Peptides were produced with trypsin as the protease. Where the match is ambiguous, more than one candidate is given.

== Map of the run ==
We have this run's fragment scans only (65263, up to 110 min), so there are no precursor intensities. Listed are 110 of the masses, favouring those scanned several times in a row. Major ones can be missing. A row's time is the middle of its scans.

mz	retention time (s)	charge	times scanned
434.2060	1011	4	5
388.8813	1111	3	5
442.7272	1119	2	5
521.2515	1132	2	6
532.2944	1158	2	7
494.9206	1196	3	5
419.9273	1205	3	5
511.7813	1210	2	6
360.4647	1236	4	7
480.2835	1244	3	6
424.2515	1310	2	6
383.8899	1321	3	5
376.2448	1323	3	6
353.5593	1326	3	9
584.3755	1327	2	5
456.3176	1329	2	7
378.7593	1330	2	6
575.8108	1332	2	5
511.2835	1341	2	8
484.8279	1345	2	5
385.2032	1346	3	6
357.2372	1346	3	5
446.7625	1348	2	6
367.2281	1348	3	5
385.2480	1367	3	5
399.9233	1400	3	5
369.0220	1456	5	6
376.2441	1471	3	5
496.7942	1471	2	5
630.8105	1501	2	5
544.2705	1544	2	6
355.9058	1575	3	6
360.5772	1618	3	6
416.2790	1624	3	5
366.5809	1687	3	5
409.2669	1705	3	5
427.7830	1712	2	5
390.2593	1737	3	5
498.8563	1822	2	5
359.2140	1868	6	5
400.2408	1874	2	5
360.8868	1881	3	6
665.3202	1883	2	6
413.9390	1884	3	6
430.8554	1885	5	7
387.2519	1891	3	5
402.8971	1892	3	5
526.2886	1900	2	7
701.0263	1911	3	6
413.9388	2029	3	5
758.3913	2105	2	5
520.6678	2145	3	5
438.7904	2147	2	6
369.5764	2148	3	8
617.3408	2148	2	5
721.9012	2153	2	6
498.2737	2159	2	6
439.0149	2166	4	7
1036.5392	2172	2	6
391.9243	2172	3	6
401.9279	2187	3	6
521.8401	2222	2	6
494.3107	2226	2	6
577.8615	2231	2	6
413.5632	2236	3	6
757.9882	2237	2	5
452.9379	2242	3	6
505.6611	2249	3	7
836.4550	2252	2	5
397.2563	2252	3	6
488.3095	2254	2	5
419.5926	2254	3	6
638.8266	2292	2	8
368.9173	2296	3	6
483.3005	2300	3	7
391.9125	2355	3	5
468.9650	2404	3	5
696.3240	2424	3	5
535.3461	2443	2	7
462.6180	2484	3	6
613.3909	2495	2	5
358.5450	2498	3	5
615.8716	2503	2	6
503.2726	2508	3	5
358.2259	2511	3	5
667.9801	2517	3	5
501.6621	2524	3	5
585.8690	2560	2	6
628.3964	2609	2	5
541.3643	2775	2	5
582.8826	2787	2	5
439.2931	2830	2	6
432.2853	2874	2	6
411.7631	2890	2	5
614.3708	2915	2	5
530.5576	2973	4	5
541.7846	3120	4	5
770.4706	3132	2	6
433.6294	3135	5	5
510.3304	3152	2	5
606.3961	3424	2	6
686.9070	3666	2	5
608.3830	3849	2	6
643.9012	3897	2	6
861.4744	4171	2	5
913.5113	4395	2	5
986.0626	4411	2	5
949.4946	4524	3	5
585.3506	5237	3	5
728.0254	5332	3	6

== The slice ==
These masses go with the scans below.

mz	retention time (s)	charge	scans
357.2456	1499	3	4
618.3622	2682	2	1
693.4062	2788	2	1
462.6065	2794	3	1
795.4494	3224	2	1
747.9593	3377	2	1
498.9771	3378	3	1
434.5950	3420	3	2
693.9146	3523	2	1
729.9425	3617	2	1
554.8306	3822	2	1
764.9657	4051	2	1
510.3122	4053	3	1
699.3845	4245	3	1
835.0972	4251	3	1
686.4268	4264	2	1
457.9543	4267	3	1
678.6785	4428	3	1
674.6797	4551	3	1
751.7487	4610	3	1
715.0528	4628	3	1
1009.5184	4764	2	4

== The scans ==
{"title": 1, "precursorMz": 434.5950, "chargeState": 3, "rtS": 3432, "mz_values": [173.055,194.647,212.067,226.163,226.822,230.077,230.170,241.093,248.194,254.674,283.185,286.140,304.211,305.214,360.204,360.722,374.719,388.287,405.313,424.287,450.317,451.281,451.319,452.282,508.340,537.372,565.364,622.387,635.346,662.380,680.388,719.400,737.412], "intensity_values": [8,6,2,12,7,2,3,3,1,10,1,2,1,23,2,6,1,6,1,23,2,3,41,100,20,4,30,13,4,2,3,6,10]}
Fragment assignments: 451.32 y1 +K(tmtpro), 226.16 y1++, 508.34 y2 +G, 254.67 y2++, 283.19 y3++ +G, 680.39 y4 +D, 452.28 b1 +(tmtpro)-F, 565.36 b2 +I, 622.39 b3 +G, 737.41 b4 +D, 662.38 y4-H2O, 360.20 y5-H2O++, 719.40 b4-H2O, 424.29 a1, 537.37 a2, 173.06 GD internal, 230.08 GDG internal, 286.14 IGD internal, 305.21 intact tag
Top candidate: (tmtpro)-FIGDGGK(tmtpro), almost certain, 99%

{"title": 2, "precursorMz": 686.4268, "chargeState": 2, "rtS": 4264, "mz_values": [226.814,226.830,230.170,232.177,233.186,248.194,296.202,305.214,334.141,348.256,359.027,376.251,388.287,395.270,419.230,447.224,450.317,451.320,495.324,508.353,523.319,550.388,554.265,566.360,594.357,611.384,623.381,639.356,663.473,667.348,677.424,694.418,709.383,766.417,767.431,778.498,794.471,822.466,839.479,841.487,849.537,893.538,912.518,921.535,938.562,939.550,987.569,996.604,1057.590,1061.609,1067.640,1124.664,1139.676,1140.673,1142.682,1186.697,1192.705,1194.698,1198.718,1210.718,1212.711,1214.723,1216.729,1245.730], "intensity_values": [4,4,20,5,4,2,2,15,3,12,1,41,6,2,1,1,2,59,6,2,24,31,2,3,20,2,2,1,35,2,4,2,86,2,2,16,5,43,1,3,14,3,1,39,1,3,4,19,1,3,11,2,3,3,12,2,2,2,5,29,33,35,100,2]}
Fragment assignments: 451.32 y1 +K(tmtpro), 550.39 y2 +V, 663.47 y3 +I, 778.50 y4 +D, 849.54 y5 +A, 996.60 y6 +F, 376.25 b1 +(tmtpro)-A, 523.32 b2 +F, 594.36 b3 +A, 709.38 b4 +D, 822.47 b5 +I, 921.54 b6 +V, 348.26 a1, 495.32 a2, 566.36 a3, 794.47 a5, 893.54 a6, 677.42 p-H2O++, 334.14 FAD internal, 447.22 FADI internal, 305.21 intact tag
Top candidate: (tmtpro)-AFADIVK(tmtpro), almost certain, 99%

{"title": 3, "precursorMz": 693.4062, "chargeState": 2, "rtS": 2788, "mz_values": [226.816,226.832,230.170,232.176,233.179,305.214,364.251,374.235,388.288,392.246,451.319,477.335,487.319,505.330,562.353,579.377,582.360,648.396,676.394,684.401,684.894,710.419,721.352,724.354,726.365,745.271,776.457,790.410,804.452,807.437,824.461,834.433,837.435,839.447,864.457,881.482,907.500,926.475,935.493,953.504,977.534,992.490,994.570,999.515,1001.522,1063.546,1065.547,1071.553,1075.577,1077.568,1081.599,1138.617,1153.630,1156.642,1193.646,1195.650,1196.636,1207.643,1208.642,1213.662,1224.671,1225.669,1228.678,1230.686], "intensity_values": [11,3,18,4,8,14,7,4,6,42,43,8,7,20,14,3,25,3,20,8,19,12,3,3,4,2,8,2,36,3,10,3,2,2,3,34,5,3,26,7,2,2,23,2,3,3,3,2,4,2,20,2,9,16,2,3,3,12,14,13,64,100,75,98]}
Fragment assignments: 451.32 y1 +K(tmtpro), 582.36 y2 +M, 710.42 y3 +Q, 824.46 y4 +N, 881.48 y5 +G, 994.57 y6 +I, 392.25 b1 +(tmtpro)-S, 505.33 b2 +I, 562.35 b3 +G, 676.39 b4 +N, 804.45 b5 +Q, 935.49 b6 +M, 807.44 y4-NH3, 864.46 y5-NH3, 977.53 y6-NH3, 487.32 b2-H2O, 364.25 a1, 477.34 a2, 648.40 a4, 776.46 a5, 907.50 a6, 684.40 p-H2O++, 684.89 p-NH3++, 305.21 intact tag
Top candidate: (tmtpro)-SIGNQMK(tmtpro), almost certain, 99%

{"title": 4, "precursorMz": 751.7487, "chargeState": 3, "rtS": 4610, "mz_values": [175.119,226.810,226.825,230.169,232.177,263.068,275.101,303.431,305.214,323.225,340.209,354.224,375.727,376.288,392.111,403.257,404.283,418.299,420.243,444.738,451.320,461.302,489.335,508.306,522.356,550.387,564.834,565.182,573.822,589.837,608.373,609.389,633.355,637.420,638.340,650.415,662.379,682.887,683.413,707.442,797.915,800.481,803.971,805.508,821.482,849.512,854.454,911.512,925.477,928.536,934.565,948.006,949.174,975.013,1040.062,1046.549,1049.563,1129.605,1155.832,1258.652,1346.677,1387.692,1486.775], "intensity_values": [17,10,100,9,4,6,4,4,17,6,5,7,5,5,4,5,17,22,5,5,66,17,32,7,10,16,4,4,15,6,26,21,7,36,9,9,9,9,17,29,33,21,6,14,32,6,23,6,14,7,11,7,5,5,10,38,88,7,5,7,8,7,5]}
Fragment assignments: 175.12 y1 +R, 683.41 y6, 573.82 y10++, 638.34 y11++ +E, 925.48 y16++, 404.28 b1 +(tmtpro)-V, 849.51 b5, 948.01 b14++, 1040.06 b16++ +LA, 1129.61 y10-NH3, 1258.65 y11-NH3, 1387.69 y12-NH3, 1486.78 y13-NH3, 662.38 b3-NH3, 376.29 a1, 305.21 intact tag
Top candidate: (tmtpro)-VFQAVEESGYRPNLLAR, highly likely, 90%

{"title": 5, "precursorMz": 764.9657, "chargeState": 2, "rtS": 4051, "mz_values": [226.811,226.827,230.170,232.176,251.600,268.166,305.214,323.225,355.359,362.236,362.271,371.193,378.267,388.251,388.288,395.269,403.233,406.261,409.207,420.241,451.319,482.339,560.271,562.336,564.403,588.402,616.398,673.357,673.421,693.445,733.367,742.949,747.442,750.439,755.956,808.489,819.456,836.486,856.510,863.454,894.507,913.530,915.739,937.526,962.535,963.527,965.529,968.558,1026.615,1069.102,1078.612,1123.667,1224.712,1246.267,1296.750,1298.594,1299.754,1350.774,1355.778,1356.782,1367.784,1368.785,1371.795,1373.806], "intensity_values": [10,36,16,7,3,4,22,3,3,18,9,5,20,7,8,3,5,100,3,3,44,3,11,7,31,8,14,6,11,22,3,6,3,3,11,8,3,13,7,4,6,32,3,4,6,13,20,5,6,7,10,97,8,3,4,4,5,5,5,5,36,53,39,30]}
Fragment assignments: 451.32 y1 +K(tmtpro), 564.40 y2 +L, 693.45 y3 +E, 856.51 y4 +Y, 913.53 y5 +G, 1026.62 y6 +L, 1123.67 y7 +P, 562.34 y7++, 406.26 b1 +(tmtpro)-T, 616.40 b3 +PL, 673.42 b4 +G, 836.49 b5 +Y, 965.53 b6 +E, 1078.61 b7 +L, 420.24 y4-NH3++, 378.27 a1, 588.40 a3, 808.49 a5, 937.53 a6, 755.96 p-H2O++, 268.17 PLG internal, 560.27 PLGYE internal, 673.36 PLGYEL internal, 305.21 intact tag
Top candidate: (tmtpro)-TPLGYELK(tmtpro), almost certain, 99%

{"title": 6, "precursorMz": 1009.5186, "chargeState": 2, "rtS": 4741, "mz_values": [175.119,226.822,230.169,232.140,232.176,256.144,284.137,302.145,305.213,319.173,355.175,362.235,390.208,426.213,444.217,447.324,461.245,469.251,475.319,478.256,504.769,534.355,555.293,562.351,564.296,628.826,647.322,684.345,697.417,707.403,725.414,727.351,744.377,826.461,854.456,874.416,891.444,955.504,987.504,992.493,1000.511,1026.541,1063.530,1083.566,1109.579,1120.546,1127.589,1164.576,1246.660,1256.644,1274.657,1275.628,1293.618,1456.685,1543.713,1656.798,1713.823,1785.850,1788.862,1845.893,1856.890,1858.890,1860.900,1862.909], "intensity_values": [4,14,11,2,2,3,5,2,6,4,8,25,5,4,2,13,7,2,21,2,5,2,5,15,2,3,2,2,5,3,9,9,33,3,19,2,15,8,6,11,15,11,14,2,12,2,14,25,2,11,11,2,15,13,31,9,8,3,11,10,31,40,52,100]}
Fragment assignments: 175.12 y1 +R, 232.14 y2 +G, 319.17 y3 +S, 390.21 y4 +A, 461.25 y5 +A, 647.32 y6 +W, 744.38 y7 +P, 891.44 y8 +F, 992.49 y9 +T, 1063.53 y10 +A, 1164.58 y11 +T, 1293.62 y12 +E, 1456.69 y13 +Y, 1543.71 y14 +S, 1656.80 y15 +I, 362.24 b1 +(tmtpro)-G, 475.32 b2 +I, 562.35 b3 +S, 725.41 b4 +Y, 854.46 b5 +E, 955.50 b6 +T, 1026.54 b7 +A, 1127.59 b8 +T, 1274.66 b9 +F, 302.15 y3-NH3, 444.22 y5-NH3, 727.35 y7-NH3, 874.42 y8-NH3, 707.40 b4-H2O, 1109.58 b8-H2O, 1256.64 b9-H2O, 447.32 a2, 534.36 a3, 697.42 a4, 826.46 a5, 1246.66 a9, 1000.51 p-H2O++, 256.14 PW-CO internal, 284.14 PW internal, 355.18 PWA internal, 426.21 PWAA internal, 305.21 intact tag
Top candidate: (tmtpro)-GISYETATFPWAASGR, almost certain, 99%

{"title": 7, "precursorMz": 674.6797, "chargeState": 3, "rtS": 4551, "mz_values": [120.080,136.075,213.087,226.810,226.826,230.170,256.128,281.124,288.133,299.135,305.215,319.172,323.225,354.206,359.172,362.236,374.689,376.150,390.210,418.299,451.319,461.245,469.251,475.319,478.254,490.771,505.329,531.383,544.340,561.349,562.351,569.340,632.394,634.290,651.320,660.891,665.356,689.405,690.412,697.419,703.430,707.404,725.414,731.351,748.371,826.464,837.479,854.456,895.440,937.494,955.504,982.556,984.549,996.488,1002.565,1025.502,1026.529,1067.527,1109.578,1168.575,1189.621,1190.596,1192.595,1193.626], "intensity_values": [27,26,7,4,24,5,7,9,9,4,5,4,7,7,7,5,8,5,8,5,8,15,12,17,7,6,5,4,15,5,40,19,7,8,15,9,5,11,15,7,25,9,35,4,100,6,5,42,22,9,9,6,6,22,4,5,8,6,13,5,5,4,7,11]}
Compared with scan 6, this peptide measures about 3.99 Da heavier. Shared peaks include that scan's b2, b3, b4, b5, b6, y3, y4 and y5. Moved by the same mass: scan 6's y6 to 651.32, y7 to 748.37, y8 to 895.44, y9 to 996.49, y10 to 1067.53.
Fragment assignments: 319.17 y3 +SGR, 390.21 y4 +A, 461.25 y5 +A, 651.32 y6 +W(kyn), 748.37 y7 +P, 374.69 y7++, 895.44 y8 +F, 996.49 y9 +T, 1067.53 y10 +A, 1168.58 y11 +T, 362.24 b1 +(tmtpro)-G, 475.32 b2 +I, 562.35 b3 +S, 725.41 b4 +Y, 854.46 b5 +E, 955.50 b6 +T, 634.29 y6-NH3, 731.35 y7-NH3, 544.34 b3-H2O, 707.40 b4-H2O, 937.49 b6-H2O, 1109.58 b8-H2O, 697.42 a4, 826.46 a5, 288.13 PW(kyn) internal, 359.17 PW(kyn)A internal, 120.08 immonium F, 136.08 immonium Y, 305.22 intact tag
Top candidate: (tmtpro)-GISYETATFPW(kyn)AASGR, highly likely, 90%

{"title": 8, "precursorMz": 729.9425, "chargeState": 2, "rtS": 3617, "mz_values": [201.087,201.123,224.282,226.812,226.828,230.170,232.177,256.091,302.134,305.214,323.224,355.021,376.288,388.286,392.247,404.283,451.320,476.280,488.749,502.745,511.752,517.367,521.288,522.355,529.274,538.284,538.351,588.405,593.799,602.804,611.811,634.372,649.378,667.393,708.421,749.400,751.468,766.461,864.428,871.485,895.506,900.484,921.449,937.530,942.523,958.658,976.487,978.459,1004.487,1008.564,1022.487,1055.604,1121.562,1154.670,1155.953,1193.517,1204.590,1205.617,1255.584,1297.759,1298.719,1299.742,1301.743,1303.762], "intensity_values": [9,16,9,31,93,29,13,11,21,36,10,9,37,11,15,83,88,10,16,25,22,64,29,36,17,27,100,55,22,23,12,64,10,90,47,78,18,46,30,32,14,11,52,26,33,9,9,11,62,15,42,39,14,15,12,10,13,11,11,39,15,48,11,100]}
Fragment assignments: 451.32 y1 +K(tmtpro), 522.36 y2 +A, 708.42 y4 +GE, 871.49 y5 +Y, 942.52 y6 +A, 1055.60 y7 +L, 404.28 b1 +(tmtpro)-V, 517.37 b2 +L, 588.41 b3 +A, 751.47 b4 +Y, 937.53 b6 +GE, 1008.56 b7 +A, 634.37 y3-NH3, 376.29 a1, 305.21 intact tag
Top candidate: (tmtpro)-VLAYGEAK(tmtpro), almost certain, 99%

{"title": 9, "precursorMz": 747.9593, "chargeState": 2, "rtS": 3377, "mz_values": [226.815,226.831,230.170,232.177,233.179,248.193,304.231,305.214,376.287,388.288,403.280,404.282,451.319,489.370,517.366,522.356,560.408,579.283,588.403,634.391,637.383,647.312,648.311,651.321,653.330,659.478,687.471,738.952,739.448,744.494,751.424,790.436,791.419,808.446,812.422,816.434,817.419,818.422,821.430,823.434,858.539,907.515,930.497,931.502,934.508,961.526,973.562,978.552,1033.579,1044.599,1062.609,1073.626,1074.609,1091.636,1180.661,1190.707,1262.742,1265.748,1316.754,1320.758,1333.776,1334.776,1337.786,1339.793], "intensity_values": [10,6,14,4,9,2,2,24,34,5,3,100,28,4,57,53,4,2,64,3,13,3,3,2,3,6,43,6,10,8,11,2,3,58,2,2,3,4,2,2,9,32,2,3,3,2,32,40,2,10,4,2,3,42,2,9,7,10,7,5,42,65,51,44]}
Fragment assignments: 451.32 y1 +K(tmtpro), 522.36 y2 +A, 637.38 y3 +D, 751.42 y4 +N, 808.45 y5 +G, 907.52 y6 +V, 978.55 y7 +A, 1091.64 y8 +I, 404.28 b1 +(tmtpro)-V, 517.37 b2 +I, 588.40 b3 +A, 687.47 b4 +V, 744.49 b5 +G, 858.54 b6 +N, 973.56 b7 +D, 1044.60 b8 +A, 790.44 y5-H2O, 791.42 y5-NH3, 961.53 y7-NH3, 1073.63 y8-H2O, 1074.61 y8-NH3, 376.29 a1, 489.37 a2, 560.41 a3, 659.48 a4, 738.95 p-H2O++, 739.45 p-NH3++, 305.21 intact tag
Top candidate: (tmtpro)-VIAVGNDAK(tmtpro), almost certain, 99%

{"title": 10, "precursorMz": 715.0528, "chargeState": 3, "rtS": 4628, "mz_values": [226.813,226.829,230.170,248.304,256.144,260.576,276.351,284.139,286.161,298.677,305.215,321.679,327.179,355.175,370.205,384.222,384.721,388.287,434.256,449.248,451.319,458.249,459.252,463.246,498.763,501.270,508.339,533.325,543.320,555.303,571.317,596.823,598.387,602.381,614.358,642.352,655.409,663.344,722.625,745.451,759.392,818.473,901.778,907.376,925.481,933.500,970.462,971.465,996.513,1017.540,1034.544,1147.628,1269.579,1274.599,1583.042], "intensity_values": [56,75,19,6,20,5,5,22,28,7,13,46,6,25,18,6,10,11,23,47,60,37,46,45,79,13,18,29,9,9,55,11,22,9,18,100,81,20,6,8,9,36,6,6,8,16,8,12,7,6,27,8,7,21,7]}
Fragment assignments: 451.32 y1 +K(tmtpro), 598.39 y2 +F, 655.41 y3 +G, 818.47 y4 +Y, 933.50 y5 +D, 1034.54 y6 +T, 1147.63 y7 +L, 501.27 y10+++ +PWA, 434.26 b1 +(tmtpro)-E, 571.32 b2 +H, 286.16 b2++, 642.35 b3 +A, 321.68 b3++, 370.21 b4++ +P, 925.48 b5 +W, 463.25 b5++, 996.51 b6 +A, 498.76 b6++, 555.30 b7++ +L, 663.34 b9++ +TD, 458.25 y5-H2O++, 596.82 b8-H2O++, 543.32 a2, 614.36 a3, 256.14 PW-CO internal, 284.14 PW internal, 355.18 APW internal, 305.22 intact tag
Top candidate: (tmtpro)-EHAPWALTDYGFK(tmtpro), almost certain, 99%

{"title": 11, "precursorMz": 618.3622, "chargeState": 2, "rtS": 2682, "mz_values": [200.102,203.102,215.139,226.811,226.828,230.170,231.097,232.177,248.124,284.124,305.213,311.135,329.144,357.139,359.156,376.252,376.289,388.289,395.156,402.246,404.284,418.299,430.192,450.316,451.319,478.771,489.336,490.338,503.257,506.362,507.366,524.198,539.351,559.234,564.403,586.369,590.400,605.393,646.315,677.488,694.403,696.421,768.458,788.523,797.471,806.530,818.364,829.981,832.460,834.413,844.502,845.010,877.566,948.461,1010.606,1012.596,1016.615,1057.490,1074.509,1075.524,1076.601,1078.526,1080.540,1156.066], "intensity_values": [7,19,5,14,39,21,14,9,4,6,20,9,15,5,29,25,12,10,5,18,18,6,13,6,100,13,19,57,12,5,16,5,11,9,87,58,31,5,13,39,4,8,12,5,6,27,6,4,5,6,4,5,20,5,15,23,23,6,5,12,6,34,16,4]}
Fragment assignments: 451.32 y1 +K(tmtpro), 564.40 y2 +I, 677.49 y3 +I, 806.53 y4 +E, 877.57 y5 +A, 231.10 b2 +TE, 359.16 b3 +Q, 430.19 b4 +A, 559.23 b5 +E, 788.52 y4-H2O, 203.10 a2, 311.14 EQA-H2O internal, 329.14 EQA internal, 305.21 intact tag
Top candidate: TEQAEIIK(tmtpro), almost certain, 99%

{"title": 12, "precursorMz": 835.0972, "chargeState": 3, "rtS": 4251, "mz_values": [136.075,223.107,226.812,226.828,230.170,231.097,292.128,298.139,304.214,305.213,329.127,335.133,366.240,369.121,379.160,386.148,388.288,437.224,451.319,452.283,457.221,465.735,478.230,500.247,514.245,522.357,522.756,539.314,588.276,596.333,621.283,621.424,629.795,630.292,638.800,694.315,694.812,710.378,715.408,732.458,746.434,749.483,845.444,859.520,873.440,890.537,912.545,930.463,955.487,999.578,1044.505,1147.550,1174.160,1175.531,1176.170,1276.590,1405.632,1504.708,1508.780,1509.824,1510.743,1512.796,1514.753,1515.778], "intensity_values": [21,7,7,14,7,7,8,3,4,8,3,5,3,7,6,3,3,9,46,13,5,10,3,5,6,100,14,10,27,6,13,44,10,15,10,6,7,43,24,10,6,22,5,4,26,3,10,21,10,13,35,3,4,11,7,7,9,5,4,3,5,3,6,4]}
Fragment assignments: 451.32 y1 +K(tmtpro), 522.36 y2 +A, 621.42 y3 +V, 749.48 y4 +Q, 912.55 y5 +Y, 999.58 y6 +S, 452.28 b1 +(tmtpro)-F, 539.31 b2 +S, 596.33 b3 +G, 710.38 b4 +N, 873.44 b5 +Y, 930.46 b6 +G, 1044.51 b7 +N, 1276.59 b9 +MT, 1405.63 b10 +E, 1504.71 b11 +V, 732.46 y4-NH3, 845.44 a5, 231.10 TE internal, 292.13 YQ internal, 335.13 GNY internal, 379.16 SYQ internal, 478.23 VSYQ internal, 136.08 immonium Y, 305.21 intact tag
Top candidate: (tmtpro)-FSGNYGNMTEVSYQVAK(tmtpro), almost certain, 99%

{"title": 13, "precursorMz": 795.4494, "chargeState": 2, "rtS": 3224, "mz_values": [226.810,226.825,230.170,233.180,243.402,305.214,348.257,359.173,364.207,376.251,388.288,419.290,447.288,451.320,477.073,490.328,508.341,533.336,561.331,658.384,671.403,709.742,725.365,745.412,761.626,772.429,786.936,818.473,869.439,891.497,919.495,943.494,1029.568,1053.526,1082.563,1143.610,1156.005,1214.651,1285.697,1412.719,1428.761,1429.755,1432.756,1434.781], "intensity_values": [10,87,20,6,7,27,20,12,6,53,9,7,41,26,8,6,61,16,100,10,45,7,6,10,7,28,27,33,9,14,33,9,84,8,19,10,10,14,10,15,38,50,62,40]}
Fragment assignments: 451.32 y1 +K(tmtpro), 508.34 y2 +G, 671.40 y3 +Y, 818.47 y4 +F, 1029.57 y6 +PN, 1143.61 y7 +N, 1214.65 y8 +A, 376.25 b1 +(tmtpro)-A, 447.29 b2 +A, 561.33 b3 +N, 658.38 b4 +P, 772.43 b5 +N, 919.50 b6 +F, 1082.56 b7 +Y, 490.33 y2-H2O, 348.26 a1, 419.29 a2, 533.34 a3, 891.50 a6, 786.94 p-NH3++, 359.17 PNF internal, 305.21 intact tag
Top candidate: (tmtpro)-AANPNFYGK(tmtpro), almost certain, 99%

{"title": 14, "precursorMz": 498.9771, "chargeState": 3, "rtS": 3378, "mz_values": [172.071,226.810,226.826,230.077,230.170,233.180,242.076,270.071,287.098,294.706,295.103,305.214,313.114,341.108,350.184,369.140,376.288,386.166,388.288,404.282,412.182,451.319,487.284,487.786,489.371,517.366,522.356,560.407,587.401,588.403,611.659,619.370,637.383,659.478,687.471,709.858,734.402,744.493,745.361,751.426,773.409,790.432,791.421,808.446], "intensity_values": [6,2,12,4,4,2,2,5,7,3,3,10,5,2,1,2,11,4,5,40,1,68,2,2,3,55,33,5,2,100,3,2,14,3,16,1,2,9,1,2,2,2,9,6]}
The same neutral mass as scan 9, in a different charge state and at about the same time. Shared peaks include that scan's b3, b4, b5, y1, y2, y3, y4 and y5.
Fragment assignments: 451.32 y1 +K(tmtpro), 522.36 y2 +A, 637.38 y3 +D, 751.43 y4 +N, 808.45 y5 +G, 404.28 b1 +(tmtpro)-V, 517.37 b2 +I, 588.40 b3 +A, 687.47 b4 +V, 744.49 b5 +G, 619.37 y3-H2O, 734.40 y4-NH3, 790.43 y5-H2O, 791.42 y5-NH3, 376.29 a1, 489.37 a2, 560.41 a3, 659.48 a4, 172.07 GN internal, 230.08 ND internal, 287.10 GND internal, 386.17 VGND internal, 305.21 intact tag
Top candidate: (tmtpro)-VIAVGNDAK(tmtpro), almost certain, 99%

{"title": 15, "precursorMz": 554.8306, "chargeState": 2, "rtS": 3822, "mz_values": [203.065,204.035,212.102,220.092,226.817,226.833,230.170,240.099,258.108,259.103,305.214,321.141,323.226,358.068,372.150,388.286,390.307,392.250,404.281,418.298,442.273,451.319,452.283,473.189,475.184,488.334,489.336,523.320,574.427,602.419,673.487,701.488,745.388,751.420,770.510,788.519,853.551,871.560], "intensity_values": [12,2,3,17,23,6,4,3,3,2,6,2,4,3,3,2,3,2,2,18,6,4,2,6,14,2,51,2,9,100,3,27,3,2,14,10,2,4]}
Fragment assignments: 220.09 y2 +SN, 321.14 y3 +T, 418.30 b1 +(tmtpro)-L, 489.34 b2 +A, 602.42 b3 +I, 701.49 b4 +V, 788.52 b5 +S, 203.07 y2-NH3, 770.51 b5-H2O, 871.56 b6-H2O, 390.31 a1, 574.43 a3, 305.21 intact tag
Top candidate: (tmtpro)-LAIVSTSN, almost certain, 99%

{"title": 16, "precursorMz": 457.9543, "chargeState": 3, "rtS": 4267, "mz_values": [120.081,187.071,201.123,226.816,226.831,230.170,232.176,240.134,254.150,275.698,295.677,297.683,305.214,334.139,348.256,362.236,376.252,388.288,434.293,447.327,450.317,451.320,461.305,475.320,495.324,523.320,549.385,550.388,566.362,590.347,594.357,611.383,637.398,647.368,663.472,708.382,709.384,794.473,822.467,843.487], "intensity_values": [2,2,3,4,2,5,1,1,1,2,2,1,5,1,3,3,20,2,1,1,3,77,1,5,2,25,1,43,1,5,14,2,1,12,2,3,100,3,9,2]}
Same neutral mass as scan 2, in a different charge state and at about the same time. Shared peaks include that scan's b1, b2, b3, b4, b5, y1, y2 and y3.
Fragment assignments: 451.32 y1 +K(tmtpro), 550.39 y2 +V, 275.70 y2++, 663.47 y3 +I, 376.25 b1 +(tmtpro)-A, 523.32 b2 +F, 594.36 b3 +A, 709.38 b4 +D, 822.47 b5 +I, 434.29 y1-NH3, 348.26 a1, 495.32 a2, 566.36 a3, 794.47 a5, 187.07 AD internal, 334.14 FAD internal, 120.08 immonium F, 305.21 intact tag
Top candidate: (tmtpro)-AFADIVK(tmtpro), almost certain, 99%

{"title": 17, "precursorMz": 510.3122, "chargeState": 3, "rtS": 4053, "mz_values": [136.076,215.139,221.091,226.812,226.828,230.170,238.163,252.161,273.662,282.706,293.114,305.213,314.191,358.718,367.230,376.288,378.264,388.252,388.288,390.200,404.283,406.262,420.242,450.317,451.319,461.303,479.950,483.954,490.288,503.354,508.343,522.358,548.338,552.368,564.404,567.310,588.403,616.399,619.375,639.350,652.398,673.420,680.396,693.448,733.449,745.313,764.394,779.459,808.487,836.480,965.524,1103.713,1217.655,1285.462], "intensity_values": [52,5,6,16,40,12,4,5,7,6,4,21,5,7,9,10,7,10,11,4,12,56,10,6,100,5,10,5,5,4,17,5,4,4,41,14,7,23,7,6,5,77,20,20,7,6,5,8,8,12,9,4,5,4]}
The same neutral mass as scan 5, at another charge and at about the same time. The peaks in common include scan 5's b1, b3, b4, b5, b6, y1, y2 and y3.
Fragment assignments: 451.32 y1 +K(tmtpro), 564.40 y2 +L, 282.71 y2++, 693.45 y3 +E, 406.26 b1 +(tmtpro)-T, 616.40 b3 +PL, 673.42 b4 +G, 836.48 b5 +Y, 965.52 b6 +E, 420.24 y4-NH3++, 378.26 a1, 588.40 a3, 808.49 a5, 221.09 GY internal, 293.11 YE internal, 136.08 immonium Y, 305.21 intact tag
Top candidate: (tmtpro)-TPLGYELK(tmtpro), almost certain, 99%

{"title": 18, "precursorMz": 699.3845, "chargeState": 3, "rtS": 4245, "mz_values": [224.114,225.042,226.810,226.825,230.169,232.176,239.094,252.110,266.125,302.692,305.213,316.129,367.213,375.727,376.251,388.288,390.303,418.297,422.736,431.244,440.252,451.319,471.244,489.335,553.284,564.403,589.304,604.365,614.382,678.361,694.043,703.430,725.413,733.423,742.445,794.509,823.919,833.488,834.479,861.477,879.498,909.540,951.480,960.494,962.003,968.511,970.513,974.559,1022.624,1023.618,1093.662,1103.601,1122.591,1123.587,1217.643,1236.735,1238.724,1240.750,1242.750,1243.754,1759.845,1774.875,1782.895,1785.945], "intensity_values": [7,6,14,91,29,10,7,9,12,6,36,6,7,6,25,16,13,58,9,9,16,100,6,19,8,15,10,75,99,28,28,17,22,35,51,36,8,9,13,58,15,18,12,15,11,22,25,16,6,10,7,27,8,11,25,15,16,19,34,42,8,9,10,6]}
Fragment assignments: 451.32 y1 +K(tmtpro), 614.38 y2 +Y, 742.45 y3 +Q, 879.50 y4 +H, 440.25 y4++, 1122.59 y6 +EN, 418.30 b1 +(tmtpro)-L, 733.42 b3 +WE, 861.48 b4 +Q, 974.56 b5 +I, 1103.60 b6 +E, 1217.64 b7 +N, 725.41 y3-NH3, 553.28 y6-NH3++, 390.30 a1, 305.21 intact tag
Top candidate: (tmtpro)-LWEQIENHQYK(tmtpro), almost certain, 99%

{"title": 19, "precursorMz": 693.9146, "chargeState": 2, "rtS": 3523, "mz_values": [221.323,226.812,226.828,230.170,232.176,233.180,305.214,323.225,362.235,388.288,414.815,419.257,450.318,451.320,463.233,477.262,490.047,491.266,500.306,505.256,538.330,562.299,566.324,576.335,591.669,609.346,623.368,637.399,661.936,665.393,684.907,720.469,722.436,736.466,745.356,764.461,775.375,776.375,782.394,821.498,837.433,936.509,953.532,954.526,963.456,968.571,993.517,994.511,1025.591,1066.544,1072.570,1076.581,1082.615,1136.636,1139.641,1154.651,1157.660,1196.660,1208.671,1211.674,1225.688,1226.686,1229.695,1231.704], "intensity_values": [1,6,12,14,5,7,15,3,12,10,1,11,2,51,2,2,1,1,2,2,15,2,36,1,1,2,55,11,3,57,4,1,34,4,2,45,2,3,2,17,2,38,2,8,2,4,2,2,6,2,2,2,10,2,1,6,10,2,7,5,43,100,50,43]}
Fragment assignments: 451.32 y1 +K(tmtpro), 623.37 y3 +GD, 722.44 y4 +V, 968.57 y6 +FV, 1025.59 y7 +G, 362.24 b1 +(tmtpro)-G, 419.26 b2 +G, 566.32 b3 +F, 665.39 b4 +V, 764.46 b5 +V, 936.51 b7 +GD, 538.33 a3, 637.40 a4, 736.47 a5, 684.91 p-H2O++, 305.21 intact tag
Top candidate: (tmtpro)-GGFVVGDK(tmtpro), almost certain, 99%

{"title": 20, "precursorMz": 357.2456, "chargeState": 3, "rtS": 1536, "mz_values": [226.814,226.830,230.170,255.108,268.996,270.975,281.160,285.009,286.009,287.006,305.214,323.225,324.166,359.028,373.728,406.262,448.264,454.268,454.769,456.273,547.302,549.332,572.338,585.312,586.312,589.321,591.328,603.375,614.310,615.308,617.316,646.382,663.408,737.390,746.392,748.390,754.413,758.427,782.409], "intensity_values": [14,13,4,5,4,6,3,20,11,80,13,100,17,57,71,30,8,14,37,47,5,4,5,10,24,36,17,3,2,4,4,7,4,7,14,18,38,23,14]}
Fragment assignments: none made
Top candidate: no peptide assigned

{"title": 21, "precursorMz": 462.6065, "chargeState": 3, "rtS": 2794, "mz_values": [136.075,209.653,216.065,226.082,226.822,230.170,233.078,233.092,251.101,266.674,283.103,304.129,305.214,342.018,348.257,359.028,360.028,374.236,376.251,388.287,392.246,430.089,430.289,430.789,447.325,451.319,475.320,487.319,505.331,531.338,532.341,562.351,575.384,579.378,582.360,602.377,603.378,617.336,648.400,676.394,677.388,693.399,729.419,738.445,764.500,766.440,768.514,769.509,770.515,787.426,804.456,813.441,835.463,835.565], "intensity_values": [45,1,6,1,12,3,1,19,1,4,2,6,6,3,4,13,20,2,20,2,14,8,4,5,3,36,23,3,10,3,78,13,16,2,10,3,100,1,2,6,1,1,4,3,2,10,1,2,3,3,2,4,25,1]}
Same neutral mass as scan 3, at another charge and at about the same time. The peaks in common include that scan's b1, b2, b3, b4, b5, y1 and y2.
Fragment assignments: 451.32 y1 +K(tmtpro), 582.36 y2 +M, 392.25 b1 +(tmtpro)-S, 505.33 b2 +I, 562.35 b3 +G, 676.39 b4 +N, 804.46 b5 +Q, 487.32 b2-H2O, 787.43 b5-NH3, 648.40 a4, 305.21 intact tag
Top candidate: (tmtpro)-SIGNQMK(tmtpro), almost certain, 99%

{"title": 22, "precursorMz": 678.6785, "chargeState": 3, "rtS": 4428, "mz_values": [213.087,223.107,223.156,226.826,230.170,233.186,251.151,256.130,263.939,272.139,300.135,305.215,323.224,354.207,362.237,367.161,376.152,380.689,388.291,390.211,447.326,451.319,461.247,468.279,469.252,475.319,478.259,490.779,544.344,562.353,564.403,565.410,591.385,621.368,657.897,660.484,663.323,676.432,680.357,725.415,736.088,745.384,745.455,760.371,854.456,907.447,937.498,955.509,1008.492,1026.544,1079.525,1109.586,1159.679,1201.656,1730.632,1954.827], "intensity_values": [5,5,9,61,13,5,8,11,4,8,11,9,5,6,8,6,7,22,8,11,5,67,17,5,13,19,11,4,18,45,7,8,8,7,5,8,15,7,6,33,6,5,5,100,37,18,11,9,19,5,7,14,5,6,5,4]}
Against scan 6, the neutral mass is about 15.99 Da heavier. Recurring here: scan 6's b2, b3, b4, b5, b6, b7, y4 and y5. Moved by the same mass: scan 6's y6 to 663.32, y7 to 760.37, y8 to 907.45, y9 to 1008.49, y10 to 1079.53.
Fragment assignments: 390.21 y4, 461.25 y5 +A, 663.32 y6 +W(ox), 760.37 y7 +P, 380.69 y7++, 907.45 y8 +F, 1008.49 y9 +T, 1079.53 y10 +A, 362.24 b1 +(tmtpro)-G, 475.32 b2 +I, 562.35 b3 +S, 725.42 b4 +Y, 854.46 b5 +E, 955.51 b6 +T, 1026.54 b7 +A, 544.34 b3-H2O, 937.50 b6-H2O, 1109.59 b8-H2O, 447.33 a2, 272.14 PW(ox)-CO internal, 300.14 PW(ox) internal, 305.22 intact tag
Top candidate: (tmtpro)-GISYETATFPW(ox)AASGR, more likely than not, 75%; else other, less likely, 25%

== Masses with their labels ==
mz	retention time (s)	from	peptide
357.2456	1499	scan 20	unknown
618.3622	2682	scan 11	TEQAEIIK(tmtpro)
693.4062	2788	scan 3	(tmtpro)-SIGNQMK(tmtpro)
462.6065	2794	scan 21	(tmtpro)-SIGNQMK(tmtpro)
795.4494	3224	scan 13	(tmtpro)-AANPNFYGK(tmtpro)
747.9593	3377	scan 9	(tmtpro)-VIAVGNDAK(tmtpro)
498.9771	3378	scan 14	(tmtpro)-VIAVGNDAK(tmtpro)
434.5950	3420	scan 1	(tmtpro)-FIGDGGK(tmtpro)
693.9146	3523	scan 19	(tmtpro)-GGFVVGDK(tmtpro)
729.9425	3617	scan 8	(tmtpro)-VLAYGEAK(tmtpro)
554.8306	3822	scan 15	(tmtpro)-LAIVSTSN
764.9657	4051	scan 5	(tmtpro)-TPLGYELK(tmtpro)
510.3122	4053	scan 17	(tmtpro)-TPLGYELK(tmtpro)
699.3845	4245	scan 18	(tmtpro)-LWEQIENHQYK(tmtpro)
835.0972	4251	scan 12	(tmtpro)-FSGNYGNMTEVSYQVAK(tmtpro)
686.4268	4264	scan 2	(tmtpro)-AFADIVK(tmtpro)
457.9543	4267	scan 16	(tmtpro)-AFADIVK(tmtpro)
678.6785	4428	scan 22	(tmtpro)-GISYETATFPW(ox)AASGR (uncertain)
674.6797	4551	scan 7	(tmtpro)-GISYETATFPW(kyn)AASGR
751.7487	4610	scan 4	(tmtpro)-VFQAVEESGYRPNLLAR
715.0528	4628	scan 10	(tmtpro)-EHAPWALTDYGFK(tmtpro)
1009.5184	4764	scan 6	(tmtpro)-GISYETATFPWAASGR